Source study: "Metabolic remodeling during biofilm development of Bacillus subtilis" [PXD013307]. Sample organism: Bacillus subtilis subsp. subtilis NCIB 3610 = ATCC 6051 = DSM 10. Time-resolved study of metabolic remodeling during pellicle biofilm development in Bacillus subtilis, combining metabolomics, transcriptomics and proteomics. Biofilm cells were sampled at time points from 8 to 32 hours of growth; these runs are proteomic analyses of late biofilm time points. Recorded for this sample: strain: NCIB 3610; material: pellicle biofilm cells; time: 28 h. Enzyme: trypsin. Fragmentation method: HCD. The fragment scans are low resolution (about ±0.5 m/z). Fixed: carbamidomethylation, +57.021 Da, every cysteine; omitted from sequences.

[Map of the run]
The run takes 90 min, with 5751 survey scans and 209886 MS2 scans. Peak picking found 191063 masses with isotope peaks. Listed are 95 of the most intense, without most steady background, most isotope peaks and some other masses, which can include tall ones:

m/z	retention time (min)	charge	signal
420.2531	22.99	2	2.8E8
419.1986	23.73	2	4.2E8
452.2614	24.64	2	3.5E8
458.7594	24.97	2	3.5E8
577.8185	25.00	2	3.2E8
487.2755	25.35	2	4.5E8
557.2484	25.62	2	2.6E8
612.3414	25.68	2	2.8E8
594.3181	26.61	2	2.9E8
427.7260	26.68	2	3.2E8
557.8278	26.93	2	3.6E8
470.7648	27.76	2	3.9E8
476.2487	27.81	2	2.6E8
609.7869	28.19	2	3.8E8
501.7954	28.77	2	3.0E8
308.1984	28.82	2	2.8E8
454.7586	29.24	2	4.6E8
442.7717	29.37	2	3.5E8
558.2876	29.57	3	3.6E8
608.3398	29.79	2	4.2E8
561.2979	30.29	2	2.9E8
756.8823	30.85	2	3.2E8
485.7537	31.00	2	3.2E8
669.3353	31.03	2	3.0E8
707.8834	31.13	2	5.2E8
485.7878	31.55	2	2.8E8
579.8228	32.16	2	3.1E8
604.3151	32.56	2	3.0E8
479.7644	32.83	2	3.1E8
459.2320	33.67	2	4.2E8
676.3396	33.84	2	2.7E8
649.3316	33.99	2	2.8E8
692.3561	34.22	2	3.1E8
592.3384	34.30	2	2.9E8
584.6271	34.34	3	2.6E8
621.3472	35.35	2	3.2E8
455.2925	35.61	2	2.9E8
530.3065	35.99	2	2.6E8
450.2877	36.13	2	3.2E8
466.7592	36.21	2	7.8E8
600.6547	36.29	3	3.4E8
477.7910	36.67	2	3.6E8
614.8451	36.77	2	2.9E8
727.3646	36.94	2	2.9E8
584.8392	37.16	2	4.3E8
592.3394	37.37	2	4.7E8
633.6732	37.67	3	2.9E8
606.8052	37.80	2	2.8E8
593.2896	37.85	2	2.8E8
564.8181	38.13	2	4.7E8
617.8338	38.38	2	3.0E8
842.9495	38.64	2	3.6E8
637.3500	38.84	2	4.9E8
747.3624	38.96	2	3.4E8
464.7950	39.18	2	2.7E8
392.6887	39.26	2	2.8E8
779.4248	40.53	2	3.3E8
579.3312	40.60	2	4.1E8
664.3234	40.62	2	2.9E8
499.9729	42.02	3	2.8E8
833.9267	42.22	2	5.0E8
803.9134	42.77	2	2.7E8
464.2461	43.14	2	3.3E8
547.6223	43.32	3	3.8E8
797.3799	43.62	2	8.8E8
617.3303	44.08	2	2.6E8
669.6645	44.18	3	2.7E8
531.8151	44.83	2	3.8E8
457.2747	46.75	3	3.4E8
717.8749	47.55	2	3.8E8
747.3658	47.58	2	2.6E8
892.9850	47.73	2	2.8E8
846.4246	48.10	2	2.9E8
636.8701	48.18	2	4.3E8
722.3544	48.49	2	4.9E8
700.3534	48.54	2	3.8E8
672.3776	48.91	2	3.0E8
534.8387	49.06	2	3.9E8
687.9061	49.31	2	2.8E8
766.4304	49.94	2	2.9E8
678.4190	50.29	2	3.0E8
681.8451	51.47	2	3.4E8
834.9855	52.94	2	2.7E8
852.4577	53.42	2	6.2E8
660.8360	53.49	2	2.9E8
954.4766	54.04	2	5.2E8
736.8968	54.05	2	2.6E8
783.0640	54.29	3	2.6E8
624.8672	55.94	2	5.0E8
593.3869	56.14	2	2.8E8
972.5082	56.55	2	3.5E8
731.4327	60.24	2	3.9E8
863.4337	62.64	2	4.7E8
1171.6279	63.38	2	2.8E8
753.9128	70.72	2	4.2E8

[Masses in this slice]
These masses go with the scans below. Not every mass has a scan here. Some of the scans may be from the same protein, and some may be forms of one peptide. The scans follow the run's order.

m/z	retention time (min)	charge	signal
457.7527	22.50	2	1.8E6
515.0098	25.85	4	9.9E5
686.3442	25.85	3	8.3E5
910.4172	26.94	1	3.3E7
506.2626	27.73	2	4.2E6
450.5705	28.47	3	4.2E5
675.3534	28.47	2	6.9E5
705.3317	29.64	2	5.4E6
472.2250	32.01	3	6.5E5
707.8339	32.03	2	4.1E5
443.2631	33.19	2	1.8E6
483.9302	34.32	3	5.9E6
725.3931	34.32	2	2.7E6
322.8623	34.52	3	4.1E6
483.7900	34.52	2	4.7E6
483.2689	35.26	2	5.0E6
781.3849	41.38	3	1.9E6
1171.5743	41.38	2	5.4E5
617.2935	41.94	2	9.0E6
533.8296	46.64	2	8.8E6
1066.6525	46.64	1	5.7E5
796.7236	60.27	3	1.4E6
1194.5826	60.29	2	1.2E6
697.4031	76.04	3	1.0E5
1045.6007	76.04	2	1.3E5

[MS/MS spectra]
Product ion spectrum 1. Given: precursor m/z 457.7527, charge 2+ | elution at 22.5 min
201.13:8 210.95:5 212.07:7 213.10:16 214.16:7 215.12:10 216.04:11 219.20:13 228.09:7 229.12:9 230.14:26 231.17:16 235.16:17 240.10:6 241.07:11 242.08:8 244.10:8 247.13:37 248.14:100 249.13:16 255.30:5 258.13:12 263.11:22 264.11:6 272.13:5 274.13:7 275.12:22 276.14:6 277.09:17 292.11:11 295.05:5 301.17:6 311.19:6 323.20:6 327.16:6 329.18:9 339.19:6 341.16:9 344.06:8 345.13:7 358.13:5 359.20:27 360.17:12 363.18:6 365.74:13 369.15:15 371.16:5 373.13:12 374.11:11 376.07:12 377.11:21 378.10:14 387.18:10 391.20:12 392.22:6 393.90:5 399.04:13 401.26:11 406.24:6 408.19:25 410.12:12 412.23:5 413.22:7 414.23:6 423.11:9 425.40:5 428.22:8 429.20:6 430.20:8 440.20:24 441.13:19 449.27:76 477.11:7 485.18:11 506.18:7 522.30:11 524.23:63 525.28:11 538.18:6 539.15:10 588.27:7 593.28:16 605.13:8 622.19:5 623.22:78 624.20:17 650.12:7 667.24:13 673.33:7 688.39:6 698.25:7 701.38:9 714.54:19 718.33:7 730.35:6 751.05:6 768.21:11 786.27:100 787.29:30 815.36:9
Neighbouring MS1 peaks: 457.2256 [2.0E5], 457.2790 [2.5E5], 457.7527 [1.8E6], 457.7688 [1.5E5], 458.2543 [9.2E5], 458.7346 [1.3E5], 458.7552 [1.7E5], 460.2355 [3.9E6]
Fragment matches:
  248.14 y2 +TK
  377.11 y3 +E
  524.23 y4 +F
  623.22 y5 +V
  786.27 y6 +Y
  292.11 b2 +KY
  391.20 b3 +V
  538.18 b4 +F
  667.24 b5 +E
  506.18 y4-H2O
  274.13 b2-H2O
  275.12 b2-NH3
  373.13 b3-H2O
  363.18 a3
  525.28 y4+i
  624.20 y5+i
  787.29 y6+i
Best match: KYVFETK
Confidence in the match: 0.99
Also possible: none in contention

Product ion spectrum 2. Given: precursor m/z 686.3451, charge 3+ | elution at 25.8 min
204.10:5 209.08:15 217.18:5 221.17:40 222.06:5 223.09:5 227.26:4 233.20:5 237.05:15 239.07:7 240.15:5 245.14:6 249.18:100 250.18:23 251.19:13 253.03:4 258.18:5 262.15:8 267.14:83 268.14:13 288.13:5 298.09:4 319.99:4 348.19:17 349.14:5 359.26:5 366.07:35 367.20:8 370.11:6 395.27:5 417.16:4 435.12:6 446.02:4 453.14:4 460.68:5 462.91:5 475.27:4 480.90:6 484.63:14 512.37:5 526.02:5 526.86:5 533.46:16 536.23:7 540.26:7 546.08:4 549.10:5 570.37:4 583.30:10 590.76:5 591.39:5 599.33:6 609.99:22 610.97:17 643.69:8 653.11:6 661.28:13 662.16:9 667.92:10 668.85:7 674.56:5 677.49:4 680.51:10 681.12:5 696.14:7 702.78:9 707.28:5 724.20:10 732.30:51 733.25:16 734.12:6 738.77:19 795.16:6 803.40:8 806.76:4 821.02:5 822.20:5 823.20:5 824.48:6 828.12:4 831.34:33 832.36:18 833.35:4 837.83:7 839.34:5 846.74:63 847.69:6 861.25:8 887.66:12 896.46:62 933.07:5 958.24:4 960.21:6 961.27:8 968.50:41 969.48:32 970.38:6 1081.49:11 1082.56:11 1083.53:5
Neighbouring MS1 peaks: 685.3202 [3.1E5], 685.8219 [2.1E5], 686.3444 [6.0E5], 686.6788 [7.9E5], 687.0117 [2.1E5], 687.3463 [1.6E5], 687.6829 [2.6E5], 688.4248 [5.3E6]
Fragment matches:
  262.15 y2 +SR
  661.28 y6
  732.30 y7 +A
  831.34 y8 +V
  968.50 y9 +H
  484.63 y9²⁺
  1081.49 y10 +L
  609.99 y11²⁺ +H
  702.78 y13²⁺ +AD
  738.77 y14²⁺ +A
  846.74 y16²⁺ +SE
  896.46 y17²⁺ +V
  366.07 b3 +EHV
  453.14 b4 +S
  724.20 b7 +EAA
  839.34 b8 +D
  348.19 b3-H2O
  435.12 b4-H2O
  239.07 a2
  267.14 b2 or y5²⁺
  680.51 precursor-H2O³⁺
  367.20 b3+i
  733.25 y7+i
  832.36 y8+i
  969.48 y9+i
Best match: EHVSEAADHLHVAQSAISR
Confidence in the match: 0.99
Also possible: none in contention

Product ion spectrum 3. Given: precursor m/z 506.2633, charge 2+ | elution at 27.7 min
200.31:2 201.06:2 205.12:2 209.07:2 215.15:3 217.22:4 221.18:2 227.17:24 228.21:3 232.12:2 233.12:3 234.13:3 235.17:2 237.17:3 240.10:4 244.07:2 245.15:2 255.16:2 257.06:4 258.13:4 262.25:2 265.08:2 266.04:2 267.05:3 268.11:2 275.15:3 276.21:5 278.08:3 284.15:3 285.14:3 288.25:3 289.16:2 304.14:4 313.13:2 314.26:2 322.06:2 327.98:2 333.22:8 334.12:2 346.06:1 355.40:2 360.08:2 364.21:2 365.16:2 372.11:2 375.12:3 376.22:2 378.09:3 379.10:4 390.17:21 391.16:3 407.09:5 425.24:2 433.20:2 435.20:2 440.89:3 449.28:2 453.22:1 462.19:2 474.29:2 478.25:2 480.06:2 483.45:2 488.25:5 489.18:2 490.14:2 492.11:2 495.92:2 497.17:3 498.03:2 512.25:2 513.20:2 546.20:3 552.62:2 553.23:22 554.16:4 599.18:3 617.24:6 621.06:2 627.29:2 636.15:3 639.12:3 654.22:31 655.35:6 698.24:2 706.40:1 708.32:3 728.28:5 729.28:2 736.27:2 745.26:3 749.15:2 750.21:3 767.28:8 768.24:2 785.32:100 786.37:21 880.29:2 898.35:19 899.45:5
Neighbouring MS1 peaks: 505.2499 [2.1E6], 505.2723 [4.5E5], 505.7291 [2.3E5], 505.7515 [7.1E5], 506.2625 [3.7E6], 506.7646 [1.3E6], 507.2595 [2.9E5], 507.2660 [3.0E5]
Fragment matches:
  276.21 y2 +EK
  333.22 y3 +G
  390.17 y4 +G
  553.23 y5 +Y
  654.22 y6 +T
  785.32 y7 +M
  898.35 y8 +I
  227.17 b2 +II
  736.27 b7
  258.13 y2-H2O
  767.28 y7-H2O
  708.32 a7
  391.16 y4+i
  554.16 y5+i
  655.35 y6+i
  786.37 y7+i
  899.45 y8+i
Best match: IIMTYGGEK
Confidence in the match: 0.99
Also possible: none in contention

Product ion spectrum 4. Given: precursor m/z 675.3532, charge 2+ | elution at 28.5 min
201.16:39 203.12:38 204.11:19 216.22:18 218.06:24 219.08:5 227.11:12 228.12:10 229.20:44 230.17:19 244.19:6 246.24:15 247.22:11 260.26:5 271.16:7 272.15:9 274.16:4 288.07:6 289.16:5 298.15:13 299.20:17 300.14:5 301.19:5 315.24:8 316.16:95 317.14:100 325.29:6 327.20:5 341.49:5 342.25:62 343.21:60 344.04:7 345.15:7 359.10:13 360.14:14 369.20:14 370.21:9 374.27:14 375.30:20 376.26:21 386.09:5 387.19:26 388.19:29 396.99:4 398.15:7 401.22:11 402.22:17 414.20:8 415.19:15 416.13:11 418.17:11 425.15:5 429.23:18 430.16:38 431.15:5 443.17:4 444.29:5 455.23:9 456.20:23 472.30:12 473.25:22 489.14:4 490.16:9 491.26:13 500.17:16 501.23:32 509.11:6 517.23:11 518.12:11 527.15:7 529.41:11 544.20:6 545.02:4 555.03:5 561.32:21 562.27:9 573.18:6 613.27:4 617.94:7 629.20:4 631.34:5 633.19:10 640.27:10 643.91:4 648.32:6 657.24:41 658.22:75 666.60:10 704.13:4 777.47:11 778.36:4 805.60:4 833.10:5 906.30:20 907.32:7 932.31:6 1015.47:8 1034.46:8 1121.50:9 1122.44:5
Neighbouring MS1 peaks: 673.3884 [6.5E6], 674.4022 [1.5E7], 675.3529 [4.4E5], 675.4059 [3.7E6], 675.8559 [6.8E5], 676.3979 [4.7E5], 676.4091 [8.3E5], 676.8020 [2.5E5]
Fragment matches:
  218.06 y2 +AK
  317.14 y3 +V
  418.17 y4 +T
  517.23 y5 +V
  648.32 y6 +M
  777.47 y7 +E
  906.30 y8 +E
  1034.46 y9 +K
  1121.50 y10 +S
  561.32 y10²⁺
  617.94 y11²⁺ +L
  229.20 b2 +DL
  316.16 b3 +S
  444.29 b4 +K
  573.18 b5 +E
  932.31 b8 +EMV
  299.20 y3-H2O
  401.22 y4-NH3
  500.17 y5-NH3
  631.34 y6-NH3
  298.15 b3-H2O
  1015.47 b9-H2O
  201.16 a2
  288.07 a3
  666.60 precursor-H2O²⁺
  778.36 y7+i
  907.32 y8+i
  1122.44 y10+i
Best match: DLSKEEMVTVAK
Confidence in the match: 0.99
Also possible: none in contention

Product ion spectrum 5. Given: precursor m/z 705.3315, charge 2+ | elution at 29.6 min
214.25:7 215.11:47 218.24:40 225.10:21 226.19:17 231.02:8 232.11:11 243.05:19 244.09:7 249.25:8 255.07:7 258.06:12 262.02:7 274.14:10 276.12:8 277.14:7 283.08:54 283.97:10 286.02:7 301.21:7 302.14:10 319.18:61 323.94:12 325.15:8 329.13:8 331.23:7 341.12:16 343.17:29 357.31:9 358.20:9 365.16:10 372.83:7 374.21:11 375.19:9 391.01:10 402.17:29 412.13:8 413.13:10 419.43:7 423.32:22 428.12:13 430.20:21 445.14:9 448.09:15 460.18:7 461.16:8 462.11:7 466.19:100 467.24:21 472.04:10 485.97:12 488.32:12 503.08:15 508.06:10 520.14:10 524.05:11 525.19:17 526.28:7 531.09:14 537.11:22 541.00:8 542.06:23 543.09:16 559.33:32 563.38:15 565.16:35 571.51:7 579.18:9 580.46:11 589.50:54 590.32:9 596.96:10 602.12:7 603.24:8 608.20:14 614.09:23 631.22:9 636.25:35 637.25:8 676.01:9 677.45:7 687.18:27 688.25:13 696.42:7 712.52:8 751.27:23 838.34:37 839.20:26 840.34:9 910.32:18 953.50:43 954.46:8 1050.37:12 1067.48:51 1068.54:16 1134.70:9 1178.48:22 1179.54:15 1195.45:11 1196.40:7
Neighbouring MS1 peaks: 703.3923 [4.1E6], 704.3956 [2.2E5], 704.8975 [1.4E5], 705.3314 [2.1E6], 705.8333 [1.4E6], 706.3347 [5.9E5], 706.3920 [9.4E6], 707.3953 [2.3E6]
Fragment matches:
  218.24 y2 +AK
  319.18 y3 +T
  466.19 y4 +F
  565.16 y5 +V
  636.25 y6 +A
  751.27 y7 +D
  838.34 y8 +S
  953.50 y9 +D
  1067.48 y10 +N
  1195.45 y11 +Q
  215.11 b2 +DV
  343.17 b3 +Q
  301.21 y3-H2O
  302.14 y3-NH3
  1178.48 y11-NH3
  696.42 precursor-H2O²⁺
  467.24 y4+i
  637.25 y6+i
  954.46 y9+i
  1068.54 y10+i
  1179.54 y11-NH3+i
  1196.40 y11+i
Best match: DVQNDSDAVFTAK
Confidence in the match: 0.99
Also possible: none in contention

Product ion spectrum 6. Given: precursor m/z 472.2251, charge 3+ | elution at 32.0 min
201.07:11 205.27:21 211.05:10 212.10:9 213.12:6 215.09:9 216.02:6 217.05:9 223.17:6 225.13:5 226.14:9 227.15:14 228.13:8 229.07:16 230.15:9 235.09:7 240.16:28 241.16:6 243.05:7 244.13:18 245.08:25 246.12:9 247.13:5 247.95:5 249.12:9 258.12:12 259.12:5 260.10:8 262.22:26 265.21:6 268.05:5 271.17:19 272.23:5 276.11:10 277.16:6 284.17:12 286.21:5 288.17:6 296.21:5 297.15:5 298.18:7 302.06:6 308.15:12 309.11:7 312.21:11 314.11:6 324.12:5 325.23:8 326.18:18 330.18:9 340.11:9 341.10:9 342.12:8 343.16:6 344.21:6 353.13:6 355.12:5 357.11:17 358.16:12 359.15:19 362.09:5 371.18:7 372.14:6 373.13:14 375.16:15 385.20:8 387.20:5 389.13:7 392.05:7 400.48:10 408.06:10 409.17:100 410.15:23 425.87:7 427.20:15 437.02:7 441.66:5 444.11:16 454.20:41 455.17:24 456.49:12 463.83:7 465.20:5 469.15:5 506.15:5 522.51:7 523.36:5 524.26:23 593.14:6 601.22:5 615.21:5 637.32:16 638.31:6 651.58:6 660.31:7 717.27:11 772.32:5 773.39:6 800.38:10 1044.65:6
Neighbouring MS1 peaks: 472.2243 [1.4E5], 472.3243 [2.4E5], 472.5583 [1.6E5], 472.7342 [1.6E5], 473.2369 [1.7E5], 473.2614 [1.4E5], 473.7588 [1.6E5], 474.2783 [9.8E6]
Fragment matches:
  312.21 y2 +HR
  409.17 y3 +P
  205.27 y3²⁺
  524.26 y4 +D
  637.32 y5 +L
  800.38 y6 +Y
  465.20 y7²⁺ +E
  258.12 b2 +EQ
  371.18 b3 +I
  615.21 b5 +DE
  308.15 b5²⁺
  240.16 b2-H2O
  353.13 b3-H2O
  410.15 y3+i
  638.31 y5+i
Best match: EQIDEYLDPHR
Confidence in the match: 0.99
Also possible: none in contention

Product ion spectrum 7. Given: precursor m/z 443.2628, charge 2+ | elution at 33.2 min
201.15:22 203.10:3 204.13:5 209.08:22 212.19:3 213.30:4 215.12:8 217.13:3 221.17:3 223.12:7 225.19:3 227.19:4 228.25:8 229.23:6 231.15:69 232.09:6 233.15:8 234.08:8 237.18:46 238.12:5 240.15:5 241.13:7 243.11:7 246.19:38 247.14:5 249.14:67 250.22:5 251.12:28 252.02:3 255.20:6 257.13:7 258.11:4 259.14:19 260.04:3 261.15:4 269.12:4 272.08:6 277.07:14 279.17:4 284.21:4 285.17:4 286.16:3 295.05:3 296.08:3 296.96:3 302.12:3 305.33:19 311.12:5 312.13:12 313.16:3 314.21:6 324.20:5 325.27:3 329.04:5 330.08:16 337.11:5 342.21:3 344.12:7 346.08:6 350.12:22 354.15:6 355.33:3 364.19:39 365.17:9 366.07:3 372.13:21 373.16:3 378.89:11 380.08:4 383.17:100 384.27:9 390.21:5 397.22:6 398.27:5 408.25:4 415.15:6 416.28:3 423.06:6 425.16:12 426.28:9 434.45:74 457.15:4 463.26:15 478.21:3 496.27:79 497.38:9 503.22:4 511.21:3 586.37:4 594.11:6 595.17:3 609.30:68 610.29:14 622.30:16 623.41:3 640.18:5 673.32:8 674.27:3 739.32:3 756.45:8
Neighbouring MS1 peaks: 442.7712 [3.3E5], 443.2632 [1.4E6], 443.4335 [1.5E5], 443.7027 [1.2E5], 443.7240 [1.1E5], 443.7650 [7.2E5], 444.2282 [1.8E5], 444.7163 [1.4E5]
Fragment matches:
  246.19 y2 +VK
  383.17 y3 +H
  496.27 y4 +I
  609.30 y5 +L
  305.33 y5²⁺
  756.45 y6 +F
  378.89 y6²⁺
  277.07 b2 +EF
  390.21 b3 +L
  503.22 b4 +I
  259.14 b2-H2O
  372.13 b3-H2O
  622.30 b5-H2O
  249.14 a2
  434.45 precursor-H2O²⁺
  373.16 b3-H2O+i
  384.27 y3+i
  497.38 y4+i
  610.29 y5+i
  623.41 b5-H2O+i
Best match: EFLIHVK
Confidence in the match: 0.99
Also possible: none in contention

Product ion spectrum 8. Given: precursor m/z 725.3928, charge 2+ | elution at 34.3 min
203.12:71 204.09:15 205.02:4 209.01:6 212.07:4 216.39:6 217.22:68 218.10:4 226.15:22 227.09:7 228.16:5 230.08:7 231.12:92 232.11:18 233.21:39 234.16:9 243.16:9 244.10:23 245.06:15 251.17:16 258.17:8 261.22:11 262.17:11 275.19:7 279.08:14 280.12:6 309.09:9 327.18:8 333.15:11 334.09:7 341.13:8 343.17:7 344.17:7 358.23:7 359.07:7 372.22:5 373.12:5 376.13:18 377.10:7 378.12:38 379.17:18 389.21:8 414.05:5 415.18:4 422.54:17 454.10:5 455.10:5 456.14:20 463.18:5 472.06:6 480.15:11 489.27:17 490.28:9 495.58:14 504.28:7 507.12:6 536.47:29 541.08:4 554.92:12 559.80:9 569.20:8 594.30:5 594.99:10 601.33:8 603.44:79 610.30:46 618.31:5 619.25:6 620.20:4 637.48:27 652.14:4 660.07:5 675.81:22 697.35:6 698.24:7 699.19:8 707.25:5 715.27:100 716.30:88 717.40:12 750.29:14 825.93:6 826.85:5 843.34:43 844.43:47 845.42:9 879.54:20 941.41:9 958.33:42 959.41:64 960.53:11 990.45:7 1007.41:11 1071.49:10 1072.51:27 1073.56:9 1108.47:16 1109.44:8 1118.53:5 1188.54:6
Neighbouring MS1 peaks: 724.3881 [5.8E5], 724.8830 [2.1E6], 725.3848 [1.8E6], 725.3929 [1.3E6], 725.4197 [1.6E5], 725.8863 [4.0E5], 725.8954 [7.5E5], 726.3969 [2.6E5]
Fragment matches:
  275.19 y2 +KK
  389.21 y3 +N
  536.47 y4 +F
  637.48 y5 +T
  750.29 y6 +I
  376.13 y6²⁺
  879.54 y7 +E
  1007.41 y8 +Q
  1108.47 y9 +T
  554.92 y9²⁺
  603.44 y10²⁺ +P
  660.07 y11²⁺ +L
  258.17 y2-NH3
  372.22 y3-NH3
  217.22 a2
  1109.44 y9+i
Best match: MLPTQEITFNKK
Confidence in the match: 0.99
Also possible: none in contention

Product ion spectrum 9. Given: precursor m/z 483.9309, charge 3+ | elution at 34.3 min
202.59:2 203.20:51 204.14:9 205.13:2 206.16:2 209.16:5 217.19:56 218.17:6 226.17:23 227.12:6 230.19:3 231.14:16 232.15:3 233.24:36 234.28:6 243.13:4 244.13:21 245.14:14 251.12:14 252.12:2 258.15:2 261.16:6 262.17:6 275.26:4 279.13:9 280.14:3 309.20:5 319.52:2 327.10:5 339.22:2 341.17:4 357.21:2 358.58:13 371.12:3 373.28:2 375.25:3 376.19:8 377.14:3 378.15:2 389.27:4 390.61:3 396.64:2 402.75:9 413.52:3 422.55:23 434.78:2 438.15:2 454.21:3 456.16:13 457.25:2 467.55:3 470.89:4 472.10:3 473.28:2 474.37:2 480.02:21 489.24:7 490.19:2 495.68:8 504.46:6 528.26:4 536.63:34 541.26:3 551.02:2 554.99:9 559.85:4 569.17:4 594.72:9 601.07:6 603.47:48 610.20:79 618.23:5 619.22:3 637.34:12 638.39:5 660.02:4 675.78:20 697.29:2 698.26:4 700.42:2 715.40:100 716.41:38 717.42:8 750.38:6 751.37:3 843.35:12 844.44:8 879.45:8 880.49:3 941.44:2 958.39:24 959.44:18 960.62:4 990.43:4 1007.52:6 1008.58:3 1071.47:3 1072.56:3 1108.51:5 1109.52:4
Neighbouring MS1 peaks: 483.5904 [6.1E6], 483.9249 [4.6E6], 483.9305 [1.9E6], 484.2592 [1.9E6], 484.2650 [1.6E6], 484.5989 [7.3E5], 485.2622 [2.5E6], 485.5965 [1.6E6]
The same neutral mass as scan 8, at another charge and at about the same time. Recurring here: scan 8's y6, y6²⁺, y7, y8, y9, y9²⁺, y10²⁺ and y11²⁺.
Fragment matches:
  275.26 y2 +KK
  389.27 y3 +N
  536.63 y4 +F
  637.34 y5 +T
  750.38 y6 +I
  376.19 y6²⁺
  251.12 y6³⁺
  879.45 y7 +E
  1007.52 y8 +Q
  1108.51 y9 +T
  554.99 y9²⁺
  603.47 y10²⁺ +P
  402.75 y10³⁺
  660.02 y11²⁺ +L
  700.42 b6
  217.19 a2
  638.39 y5+i
  751.37 y6+i
  880.49 y7+i
  1008.58 y8+i
  1109.52 y9+i
Best match: MLPTQEITFNKK
Confidence in the match: 0.99
Also possible: none in contention

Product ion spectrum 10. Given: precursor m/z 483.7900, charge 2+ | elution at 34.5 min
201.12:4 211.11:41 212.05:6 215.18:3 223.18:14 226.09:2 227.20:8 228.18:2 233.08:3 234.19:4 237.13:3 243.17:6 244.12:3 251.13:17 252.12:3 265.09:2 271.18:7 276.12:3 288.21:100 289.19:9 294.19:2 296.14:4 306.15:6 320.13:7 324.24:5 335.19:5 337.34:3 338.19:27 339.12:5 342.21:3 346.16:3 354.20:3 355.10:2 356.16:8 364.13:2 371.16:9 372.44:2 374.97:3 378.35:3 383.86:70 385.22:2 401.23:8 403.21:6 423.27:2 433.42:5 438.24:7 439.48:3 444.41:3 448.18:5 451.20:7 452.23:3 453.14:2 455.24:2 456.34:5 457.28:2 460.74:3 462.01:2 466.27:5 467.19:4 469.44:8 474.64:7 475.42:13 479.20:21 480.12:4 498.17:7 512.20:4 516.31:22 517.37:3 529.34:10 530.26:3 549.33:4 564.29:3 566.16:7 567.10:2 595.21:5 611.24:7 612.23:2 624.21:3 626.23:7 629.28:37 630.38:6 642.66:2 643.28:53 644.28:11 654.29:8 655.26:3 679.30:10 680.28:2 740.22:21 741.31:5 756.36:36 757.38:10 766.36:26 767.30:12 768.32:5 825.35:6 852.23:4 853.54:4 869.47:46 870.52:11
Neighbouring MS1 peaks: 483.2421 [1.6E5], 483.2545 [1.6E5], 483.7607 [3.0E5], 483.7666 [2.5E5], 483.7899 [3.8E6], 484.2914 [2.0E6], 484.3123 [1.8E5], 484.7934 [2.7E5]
Fragment matches:
  288.21 y2 +LR
  403.21 y3 +D
  516.31 y4 +I
  629.28 y5 +L
  766.36 y6 +H
  383.86 y6²⁺
  201.12 b2 +TV
  338.19 b3 +H
  451.20 b4 +L
  564.29 b5 +I
  679.30 b6 +D
  271.18 y2-NH3
  385.22 y3-H2O
  320.13 b3-H2O
  517.37 y4+i
  630.38 y5+i
  680.28 b6+i
  767.30 y6+i
Best match: TVHLIDLR
Confidence in the match: 0.99
Also possible: none in contention

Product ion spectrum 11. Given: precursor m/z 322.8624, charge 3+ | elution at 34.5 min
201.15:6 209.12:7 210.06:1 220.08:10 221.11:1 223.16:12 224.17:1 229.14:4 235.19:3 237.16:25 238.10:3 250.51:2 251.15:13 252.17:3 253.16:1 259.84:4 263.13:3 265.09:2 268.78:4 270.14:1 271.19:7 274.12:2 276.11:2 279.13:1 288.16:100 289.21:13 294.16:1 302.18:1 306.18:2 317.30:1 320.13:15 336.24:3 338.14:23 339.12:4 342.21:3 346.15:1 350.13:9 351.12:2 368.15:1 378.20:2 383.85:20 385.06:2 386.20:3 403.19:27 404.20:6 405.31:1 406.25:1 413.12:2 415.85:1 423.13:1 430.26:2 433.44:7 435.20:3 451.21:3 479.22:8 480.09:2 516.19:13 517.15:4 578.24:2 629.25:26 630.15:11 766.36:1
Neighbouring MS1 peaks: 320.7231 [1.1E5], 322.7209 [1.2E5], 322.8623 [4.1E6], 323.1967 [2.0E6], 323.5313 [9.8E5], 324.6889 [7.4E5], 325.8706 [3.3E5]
The same neutral mass as scan 10, in a different charge state and at about the same time. The peaks in common include that scan's b2, b3, b4, y2, y3, y4, y5 and y6²⁺.
Fragment matches:
  288.16 y2 +LR
  403.19 y3 +D
  516.19 y4 +I
  629.25 y5 +L
  383.85 y6²⁺ +H
  433.44 y7²⁺ +V
  201.15 b2 +TV
  338.14 b3 +H
  451.21 b4 +L
  271.19 y2-NH3
  386.20 y3-NH3
  320.13 b3-H2O
  404.20 y3+i
  517.15 y4+i
  630.15 y5+i
Best match: TVHLIDLR
Confidence in the match: 0.99
Also possible: none in contention

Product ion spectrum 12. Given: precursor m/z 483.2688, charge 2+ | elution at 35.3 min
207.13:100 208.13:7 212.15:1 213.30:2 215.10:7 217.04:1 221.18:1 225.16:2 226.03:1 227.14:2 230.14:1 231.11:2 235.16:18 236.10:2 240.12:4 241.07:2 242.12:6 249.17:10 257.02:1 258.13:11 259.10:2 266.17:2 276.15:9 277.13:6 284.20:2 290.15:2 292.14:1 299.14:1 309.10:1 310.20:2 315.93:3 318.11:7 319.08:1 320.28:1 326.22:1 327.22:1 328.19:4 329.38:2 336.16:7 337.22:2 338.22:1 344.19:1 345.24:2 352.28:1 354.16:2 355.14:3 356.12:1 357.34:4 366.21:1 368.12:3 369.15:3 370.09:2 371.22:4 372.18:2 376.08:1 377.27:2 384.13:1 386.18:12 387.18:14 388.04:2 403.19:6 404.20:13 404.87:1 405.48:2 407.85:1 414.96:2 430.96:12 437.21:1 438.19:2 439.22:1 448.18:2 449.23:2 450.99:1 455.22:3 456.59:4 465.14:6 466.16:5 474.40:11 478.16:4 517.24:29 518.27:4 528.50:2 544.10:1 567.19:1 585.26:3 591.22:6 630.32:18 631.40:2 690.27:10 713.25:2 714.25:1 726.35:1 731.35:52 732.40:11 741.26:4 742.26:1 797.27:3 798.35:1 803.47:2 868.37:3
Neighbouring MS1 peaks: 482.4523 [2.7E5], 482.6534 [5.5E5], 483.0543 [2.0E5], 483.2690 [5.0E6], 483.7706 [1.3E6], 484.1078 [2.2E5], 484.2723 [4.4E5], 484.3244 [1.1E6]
Fragment matches:
  276.15 y2 +EK
  404.20 y3 +Q
  517.24 y4 +I
  630.32 y5 +L
  731.35 y6 +T
  235.16 b2 +SF
  336.16 b3 +T
  690.27 b6 +LIQ
  258.13 y2-H2O
  386.18 y3-H2O
  387.18 y3-NH3
  430.96 y7-H2O²⁺
  318.11 b3-H2O
  207.13 a2
  474.40 precursor-H2O²⁺
  388.04 y3-NH3+i
  518.27 y4+i
  631.40 y5+i
  732.40 y6+i
Best match: SFTLIQEK
Confidence in the match: 0.99
Also possible: none in contention

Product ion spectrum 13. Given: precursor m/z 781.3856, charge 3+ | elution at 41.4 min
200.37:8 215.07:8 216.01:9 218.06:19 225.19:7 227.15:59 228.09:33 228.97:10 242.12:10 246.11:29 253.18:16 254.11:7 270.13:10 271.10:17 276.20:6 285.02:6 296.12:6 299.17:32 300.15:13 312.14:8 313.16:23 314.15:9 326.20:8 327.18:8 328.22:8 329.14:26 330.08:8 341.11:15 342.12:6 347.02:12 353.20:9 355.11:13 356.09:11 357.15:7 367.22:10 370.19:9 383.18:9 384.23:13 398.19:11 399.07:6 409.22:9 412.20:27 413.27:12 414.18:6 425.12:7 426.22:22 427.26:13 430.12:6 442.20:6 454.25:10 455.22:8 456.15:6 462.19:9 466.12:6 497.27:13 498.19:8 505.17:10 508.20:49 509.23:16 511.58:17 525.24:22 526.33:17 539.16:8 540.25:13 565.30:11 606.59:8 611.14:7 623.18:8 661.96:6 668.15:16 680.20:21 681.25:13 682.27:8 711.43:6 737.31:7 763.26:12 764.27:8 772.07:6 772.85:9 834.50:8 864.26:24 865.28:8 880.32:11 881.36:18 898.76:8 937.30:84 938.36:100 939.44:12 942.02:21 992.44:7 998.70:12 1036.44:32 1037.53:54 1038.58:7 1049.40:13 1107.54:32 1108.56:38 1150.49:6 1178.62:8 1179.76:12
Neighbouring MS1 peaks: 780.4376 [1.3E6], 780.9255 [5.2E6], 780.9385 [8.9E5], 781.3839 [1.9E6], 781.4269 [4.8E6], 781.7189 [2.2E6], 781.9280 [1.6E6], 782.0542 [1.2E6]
Fragment matches:
  246.11 y2 +VK
  565.30 y5 +TFA
  680.20 y6 +D
  864.26 y8 +PS
  992.44 y9 +K
  1150.49 y11 +SA
  661.96 y13²⁺ +AT
  711.43 y14²⁺ +V
  834.50 y16²⁺ +MD
  942.02 y18²⁺ +SQ
  998.70 y19²⁺ +L
  347.02 b3 +NMT
  299.17 y3-H2O
  442.20 b4-H2O
  218.06 a2
  384.23 y7²⁺ or y11³⁺
  1049.40 y20²⁺ or b20²⁺
  865.28 y8+i
Best match: NMTLSQMDVATSAKPSDTFAVK
Confidence in the match: 0.99
Also possible: none in contention

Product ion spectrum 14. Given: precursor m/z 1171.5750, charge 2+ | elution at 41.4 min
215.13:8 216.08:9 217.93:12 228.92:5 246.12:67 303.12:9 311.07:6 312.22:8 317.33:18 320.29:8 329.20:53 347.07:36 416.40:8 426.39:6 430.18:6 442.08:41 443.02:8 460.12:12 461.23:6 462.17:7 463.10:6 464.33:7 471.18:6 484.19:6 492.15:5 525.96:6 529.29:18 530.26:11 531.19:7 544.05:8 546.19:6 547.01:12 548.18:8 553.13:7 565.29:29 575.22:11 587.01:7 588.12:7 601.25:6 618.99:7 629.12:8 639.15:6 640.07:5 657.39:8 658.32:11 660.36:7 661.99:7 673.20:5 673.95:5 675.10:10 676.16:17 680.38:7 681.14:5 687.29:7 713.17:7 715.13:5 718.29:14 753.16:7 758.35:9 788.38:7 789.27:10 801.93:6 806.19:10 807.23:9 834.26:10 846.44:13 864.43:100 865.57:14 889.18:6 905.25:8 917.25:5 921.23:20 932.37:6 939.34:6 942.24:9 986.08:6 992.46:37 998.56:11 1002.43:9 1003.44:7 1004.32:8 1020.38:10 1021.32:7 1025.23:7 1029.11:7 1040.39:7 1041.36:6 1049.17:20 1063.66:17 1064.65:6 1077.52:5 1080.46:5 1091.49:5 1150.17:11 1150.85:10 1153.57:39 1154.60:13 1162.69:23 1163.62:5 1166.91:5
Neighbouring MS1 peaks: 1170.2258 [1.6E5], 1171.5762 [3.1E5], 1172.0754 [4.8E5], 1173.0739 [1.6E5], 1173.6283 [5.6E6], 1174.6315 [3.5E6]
The same neutral mass as scan 13, in a different charge state and at about the same time. The peaks in common include that scan's b3, y2, y5, y6, y8, y9 and y19²⁺.
Fragment matches:
  246.12 y2 +VK
  464.33 y4 +FA
  565.29 y5 +T
  680.38 y6 +D
  864.43 y8 +PS
  992.46 y9 +K
  1063.66 y10 +A
  998.56 y19²⁺
  347.07 b3 +NMT
  460.12 b4 +L
  806.19 b7 +SQM
  921.23 b8 +D
  1020.38 b9 +V
  1091.49 b10 +A
  846.44 y8-H2O
  228.92 b2-NH3
  329.20 b3-H2O
  442.08 b4-H2O
  529.29 b5-H2O
  657.39 b6-H2O
  658.32 b6-NH3
  789.27 b7-NH3
  1002.43 b9-H2O
  217.93 a2
  1049.17 y20²⁺ or b20²⁺
  1162.69 precursor-H2O²⁺
  443.02 b4-H2O+i
  865.57 y8+i
  1021.32 b9+i
  1064.65 y10+i
Best match: NMTLSQMDVATSAKPSDTFAVK
Confidence in the match: 0.99
Also possible: none in contention

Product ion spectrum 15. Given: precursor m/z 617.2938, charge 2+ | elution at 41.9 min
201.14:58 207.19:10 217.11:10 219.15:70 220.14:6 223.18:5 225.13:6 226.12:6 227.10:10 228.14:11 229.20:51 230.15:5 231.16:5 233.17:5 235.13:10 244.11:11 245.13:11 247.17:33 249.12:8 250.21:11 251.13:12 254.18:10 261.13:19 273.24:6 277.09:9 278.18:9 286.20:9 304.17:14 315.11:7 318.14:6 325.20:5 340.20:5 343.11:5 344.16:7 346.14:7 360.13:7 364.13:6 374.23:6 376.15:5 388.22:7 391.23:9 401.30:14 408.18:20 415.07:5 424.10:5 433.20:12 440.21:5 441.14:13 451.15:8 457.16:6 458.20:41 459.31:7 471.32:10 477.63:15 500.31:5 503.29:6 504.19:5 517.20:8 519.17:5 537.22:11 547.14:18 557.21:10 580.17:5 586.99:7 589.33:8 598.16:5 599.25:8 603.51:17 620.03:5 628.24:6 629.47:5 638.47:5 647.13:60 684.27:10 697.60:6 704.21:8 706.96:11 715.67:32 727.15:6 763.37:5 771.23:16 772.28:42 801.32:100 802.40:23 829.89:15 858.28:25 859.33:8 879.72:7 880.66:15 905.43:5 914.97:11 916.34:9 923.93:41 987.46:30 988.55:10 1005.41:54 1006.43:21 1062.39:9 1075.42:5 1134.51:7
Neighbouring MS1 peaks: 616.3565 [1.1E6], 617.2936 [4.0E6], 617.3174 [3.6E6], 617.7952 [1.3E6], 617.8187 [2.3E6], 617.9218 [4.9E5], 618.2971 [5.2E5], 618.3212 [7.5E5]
Fragment matches:
  261.13 y2 +NK
  408.18 y3 +F
  537.22 y4 +E
  684.27 y5 +F
  771.23 y6 +S
  858.28 y7 +S
  1005.41 y8 +F
  503.29 y8²⁺
  1134.51 y9 +E
  229.20 b2 +VE
  376.15 b3 +F
  244.11 y2-NH3
  519.17 y4-H2O
  201.14 a2
  859.33 y7+i
  1006.43 y8+i
Best match: VEFSSFEFNK
Confidence in the match: 0.99
Also possible: none in contention

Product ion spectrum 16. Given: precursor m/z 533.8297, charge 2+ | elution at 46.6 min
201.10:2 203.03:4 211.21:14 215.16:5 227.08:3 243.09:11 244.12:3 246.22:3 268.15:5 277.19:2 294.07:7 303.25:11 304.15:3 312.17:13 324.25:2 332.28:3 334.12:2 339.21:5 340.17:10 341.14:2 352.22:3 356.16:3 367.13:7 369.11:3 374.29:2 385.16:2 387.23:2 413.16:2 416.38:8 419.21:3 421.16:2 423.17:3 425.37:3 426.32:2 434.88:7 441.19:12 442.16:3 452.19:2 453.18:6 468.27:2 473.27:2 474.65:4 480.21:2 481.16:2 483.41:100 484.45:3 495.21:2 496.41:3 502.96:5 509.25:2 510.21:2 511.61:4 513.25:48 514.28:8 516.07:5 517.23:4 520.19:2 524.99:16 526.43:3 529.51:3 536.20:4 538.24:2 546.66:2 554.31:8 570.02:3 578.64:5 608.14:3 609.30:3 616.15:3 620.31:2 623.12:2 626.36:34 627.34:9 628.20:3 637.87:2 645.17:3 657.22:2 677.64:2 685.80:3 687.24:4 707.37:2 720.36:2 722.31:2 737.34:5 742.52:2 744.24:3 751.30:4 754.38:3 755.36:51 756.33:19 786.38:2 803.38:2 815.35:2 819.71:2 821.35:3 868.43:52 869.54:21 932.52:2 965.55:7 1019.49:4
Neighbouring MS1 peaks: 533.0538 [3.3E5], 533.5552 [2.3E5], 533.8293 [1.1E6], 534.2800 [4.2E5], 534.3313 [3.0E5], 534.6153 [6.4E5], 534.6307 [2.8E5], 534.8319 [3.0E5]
Fragment matches:
  246.22 y2 +VK
  303.25 y3 +G
  416.38 y4 +L
  513.25 y5 +P
  626.36 y6 +L
  755.36 y7 +E
  868.43 y8 +L
  965.55 y9 +P
  483.41 y9²⁺
  312.17 b3 +TPL
  441.19 b4 +E
  554.31 b5 +L
  821.35 b8 +PLG
  294.07 b3-H2O
  423.17 b4-H2O
  803.38 b8-H2O
  413.16 a4
  524.99 precursor-H2O²⁺
  442.16 b4+i
  514.28 y5+i
  627.34 y6+i
  756.33 y7+i
  869.54 y8+i
Best match: TPLELPLGVK
Confidence in the match: 0.99
Also possible: none in contention

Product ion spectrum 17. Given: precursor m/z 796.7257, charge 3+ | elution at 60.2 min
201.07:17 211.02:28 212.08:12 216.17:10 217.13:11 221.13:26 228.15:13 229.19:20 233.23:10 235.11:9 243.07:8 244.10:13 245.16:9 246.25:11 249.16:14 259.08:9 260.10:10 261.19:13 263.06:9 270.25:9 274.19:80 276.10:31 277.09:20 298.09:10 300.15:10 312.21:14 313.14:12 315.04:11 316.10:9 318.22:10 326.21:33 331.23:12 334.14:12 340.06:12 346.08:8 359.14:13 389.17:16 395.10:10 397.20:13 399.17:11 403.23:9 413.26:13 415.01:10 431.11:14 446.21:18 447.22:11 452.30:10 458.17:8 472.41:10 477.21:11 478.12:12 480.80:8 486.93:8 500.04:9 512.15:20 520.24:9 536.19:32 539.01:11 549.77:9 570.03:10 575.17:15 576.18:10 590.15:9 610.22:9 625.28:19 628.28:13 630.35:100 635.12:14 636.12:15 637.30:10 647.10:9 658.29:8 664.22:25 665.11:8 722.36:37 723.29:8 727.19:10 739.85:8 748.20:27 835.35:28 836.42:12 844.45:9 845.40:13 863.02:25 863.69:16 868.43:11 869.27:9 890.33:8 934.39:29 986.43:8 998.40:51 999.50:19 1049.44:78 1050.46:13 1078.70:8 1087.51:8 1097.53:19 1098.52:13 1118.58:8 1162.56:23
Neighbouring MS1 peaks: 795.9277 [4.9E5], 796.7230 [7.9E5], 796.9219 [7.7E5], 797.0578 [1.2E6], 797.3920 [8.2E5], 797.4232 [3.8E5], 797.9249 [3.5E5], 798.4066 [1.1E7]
Fragment matches:
  246.25 y2 +VK
  359.14 y3 +L
  446.21 y4 +S
  722.36 y6 +FE
  835.35 y7 +L
  998.40 y8 +Y
  1097.53 y9 +V
  863.02 y15²⁺
  276.10 b2 +FQ
  478.12 b4 +SD
  664.22 b5 +W
  259.08 b2-NH3
  346.08 b3-NH3
  665.11 b5+i
  723.29 y6+i
  836.42 y7+i
  999.50 y8+i
  1098.52 y9+i
Best match: FQSDWPNNSSQVYLFESLVK
Confidence in the match: 0.99
Also possible: none in contention

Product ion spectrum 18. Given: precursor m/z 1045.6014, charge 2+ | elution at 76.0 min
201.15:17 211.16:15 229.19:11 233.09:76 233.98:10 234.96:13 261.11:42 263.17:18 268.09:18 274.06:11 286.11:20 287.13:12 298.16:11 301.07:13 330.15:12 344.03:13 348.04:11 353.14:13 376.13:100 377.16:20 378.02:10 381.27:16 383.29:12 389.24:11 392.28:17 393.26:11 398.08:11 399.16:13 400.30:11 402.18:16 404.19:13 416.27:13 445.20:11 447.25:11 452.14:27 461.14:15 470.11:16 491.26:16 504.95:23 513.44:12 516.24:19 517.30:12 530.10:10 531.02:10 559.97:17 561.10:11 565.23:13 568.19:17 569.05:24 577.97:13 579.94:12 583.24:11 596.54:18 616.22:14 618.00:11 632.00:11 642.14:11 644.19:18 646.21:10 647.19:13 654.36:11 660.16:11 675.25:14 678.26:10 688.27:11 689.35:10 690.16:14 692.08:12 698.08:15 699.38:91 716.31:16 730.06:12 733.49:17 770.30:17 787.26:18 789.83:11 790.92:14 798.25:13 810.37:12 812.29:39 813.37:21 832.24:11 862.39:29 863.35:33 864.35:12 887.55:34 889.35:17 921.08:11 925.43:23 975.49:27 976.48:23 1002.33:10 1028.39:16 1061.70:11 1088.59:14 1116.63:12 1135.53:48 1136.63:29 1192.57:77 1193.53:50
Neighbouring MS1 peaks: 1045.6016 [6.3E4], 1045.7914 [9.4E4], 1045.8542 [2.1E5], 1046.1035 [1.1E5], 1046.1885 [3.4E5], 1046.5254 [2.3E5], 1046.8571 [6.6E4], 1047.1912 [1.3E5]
Fragment matches:
  452.14 y4
  565.23 y5 +I
  862.39 y8 +PTV
  975.49 y9 +L
  1088.59 y10 +L
  516.24 b5
  716.31 b7 +SL
  787.26 b8 +A
  688.27 a7
Best match: IGFPTSLASQLLPTVISAFK
Confidence in the match: 0.90
Also possible: none in contention

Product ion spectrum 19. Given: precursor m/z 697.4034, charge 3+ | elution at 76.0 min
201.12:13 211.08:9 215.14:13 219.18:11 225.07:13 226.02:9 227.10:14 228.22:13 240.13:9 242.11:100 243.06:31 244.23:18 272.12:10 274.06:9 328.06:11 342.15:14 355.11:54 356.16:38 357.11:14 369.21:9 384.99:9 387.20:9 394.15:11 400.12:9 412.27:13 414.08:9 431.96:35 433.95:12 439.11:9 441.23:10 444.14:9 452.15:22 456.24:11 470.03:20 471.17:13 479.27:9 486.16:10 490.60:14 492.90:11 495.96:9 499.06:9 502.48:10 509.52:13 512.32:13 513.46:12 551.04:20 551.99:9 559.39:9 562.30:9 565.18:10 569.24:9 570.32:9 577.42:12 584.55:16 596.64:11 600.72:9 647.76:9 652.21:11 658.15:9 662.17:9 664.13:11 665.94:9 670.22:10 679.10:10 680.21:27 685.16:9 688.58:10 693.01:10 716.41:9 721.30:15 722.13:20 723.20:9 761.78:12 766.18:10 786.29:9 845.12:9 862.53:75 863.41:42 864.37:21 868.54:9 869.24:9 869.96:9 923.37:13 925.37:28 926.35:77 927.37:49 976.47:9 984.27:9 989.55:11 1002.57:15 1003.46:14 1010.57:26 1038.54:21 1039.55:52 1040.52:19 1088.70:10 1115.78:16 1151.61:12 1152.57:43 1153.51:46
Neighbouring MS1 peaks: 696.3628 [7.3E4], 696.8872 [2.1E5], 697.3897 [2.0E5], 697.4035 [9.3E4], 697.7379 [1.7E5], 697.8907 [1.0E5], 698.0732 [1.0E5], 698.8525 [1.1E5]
The same neutral mass as scan 18, at another charge and at about the same time. Recurring here: that scan's b7, y4, y5, y8 and y10.
Fragment matches:
  452.15 y4
  565.18 y5 +I
  862.53 y8 +PTV
  431.96 y8²⁺
  1088.70 y10 +LL
  716.41 b7
  1002.57 b10 +ASQ
  863.41 y8+i
Best match: IGFPTSLASQLLPTVISAFK
Confidence in the match: 0.90
Also possible: none in contention

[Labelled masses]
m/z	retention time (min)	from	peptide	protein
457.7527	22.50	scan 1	KYVFETK	ydcC
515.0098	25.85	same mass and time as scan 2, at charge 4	EHVSEAADHLHVAQSAISR	gltC
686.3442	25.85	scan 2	EHVSEAADHLHVAQSAISR	gltC
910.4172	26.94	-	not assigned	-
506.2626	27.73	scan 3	IIMTYGGEK	ydcC
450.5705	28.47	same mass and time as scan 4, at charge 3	DLSKEEMVTVAK	ydcC
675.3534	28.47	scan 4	DLSKEEMVTVAK	ydcC
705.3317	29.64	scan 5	DVQNDSDAVFTAK	ydcC
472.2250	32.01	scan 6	EQIDEYLDPHR	gltC
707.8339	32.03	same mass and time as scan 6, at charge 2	EQIDEYLDPHR	gltC
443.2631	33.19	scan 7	EFLIHVK	gltC
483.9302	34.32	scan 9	MLPTQEITFNKK	ydcC
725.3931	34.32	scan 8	MLPTQEITFNKK	ydcC
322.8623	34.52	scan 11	TVHLIDLR	gltC
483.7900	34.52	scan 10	TVHLIDLR	gltC
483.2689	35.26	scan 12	SFTLIQEK	ydcC
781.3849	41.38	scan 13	NMTLSQMDVATSAKPSDTFAVK	ydcC
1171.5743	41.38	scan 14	NMTLSQMDVATSAKPSDTFAVK	ydcC
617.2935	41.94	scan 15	VEFSSFEFNK	ydcC
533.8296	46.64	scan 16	TPLELPLGVK	ydcC
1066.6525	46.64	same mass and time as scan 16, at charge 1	TPLELPLGVK	ydcC
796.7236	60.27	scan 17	FQSDWPNNSSQVYLFESLVK	ydcC
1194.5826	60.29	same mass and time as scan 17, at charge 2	FQSDWPNNSSQVYLFESLVK	ydcC
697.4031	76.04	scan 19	IGFPTSLASQLLPTVISAFK	gltC
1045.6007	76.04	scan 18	IGFPTSLASQLLPTVISAFK	gltC

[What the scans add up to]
- Scans 1, 3, 4, 5, 8, 9, 12, 13, 14, 15, 16 and 17: 10 peptides of Sporulation protein YdcC (ydcC, P96619). These scans cover residues 110-142, 145-151, 159-170, 190-199, 211-242, 257-273 and 319-330 of its 338 residues.
- Scans 2, 6, 7, 10, 11, 18 and 19: 5 peptides of Transcriptional dual regulator GltC (gltC, P20668). These scans cover residues 16-34, 63-69, 80-90, 95-114 and 181-188 of its 300 residues.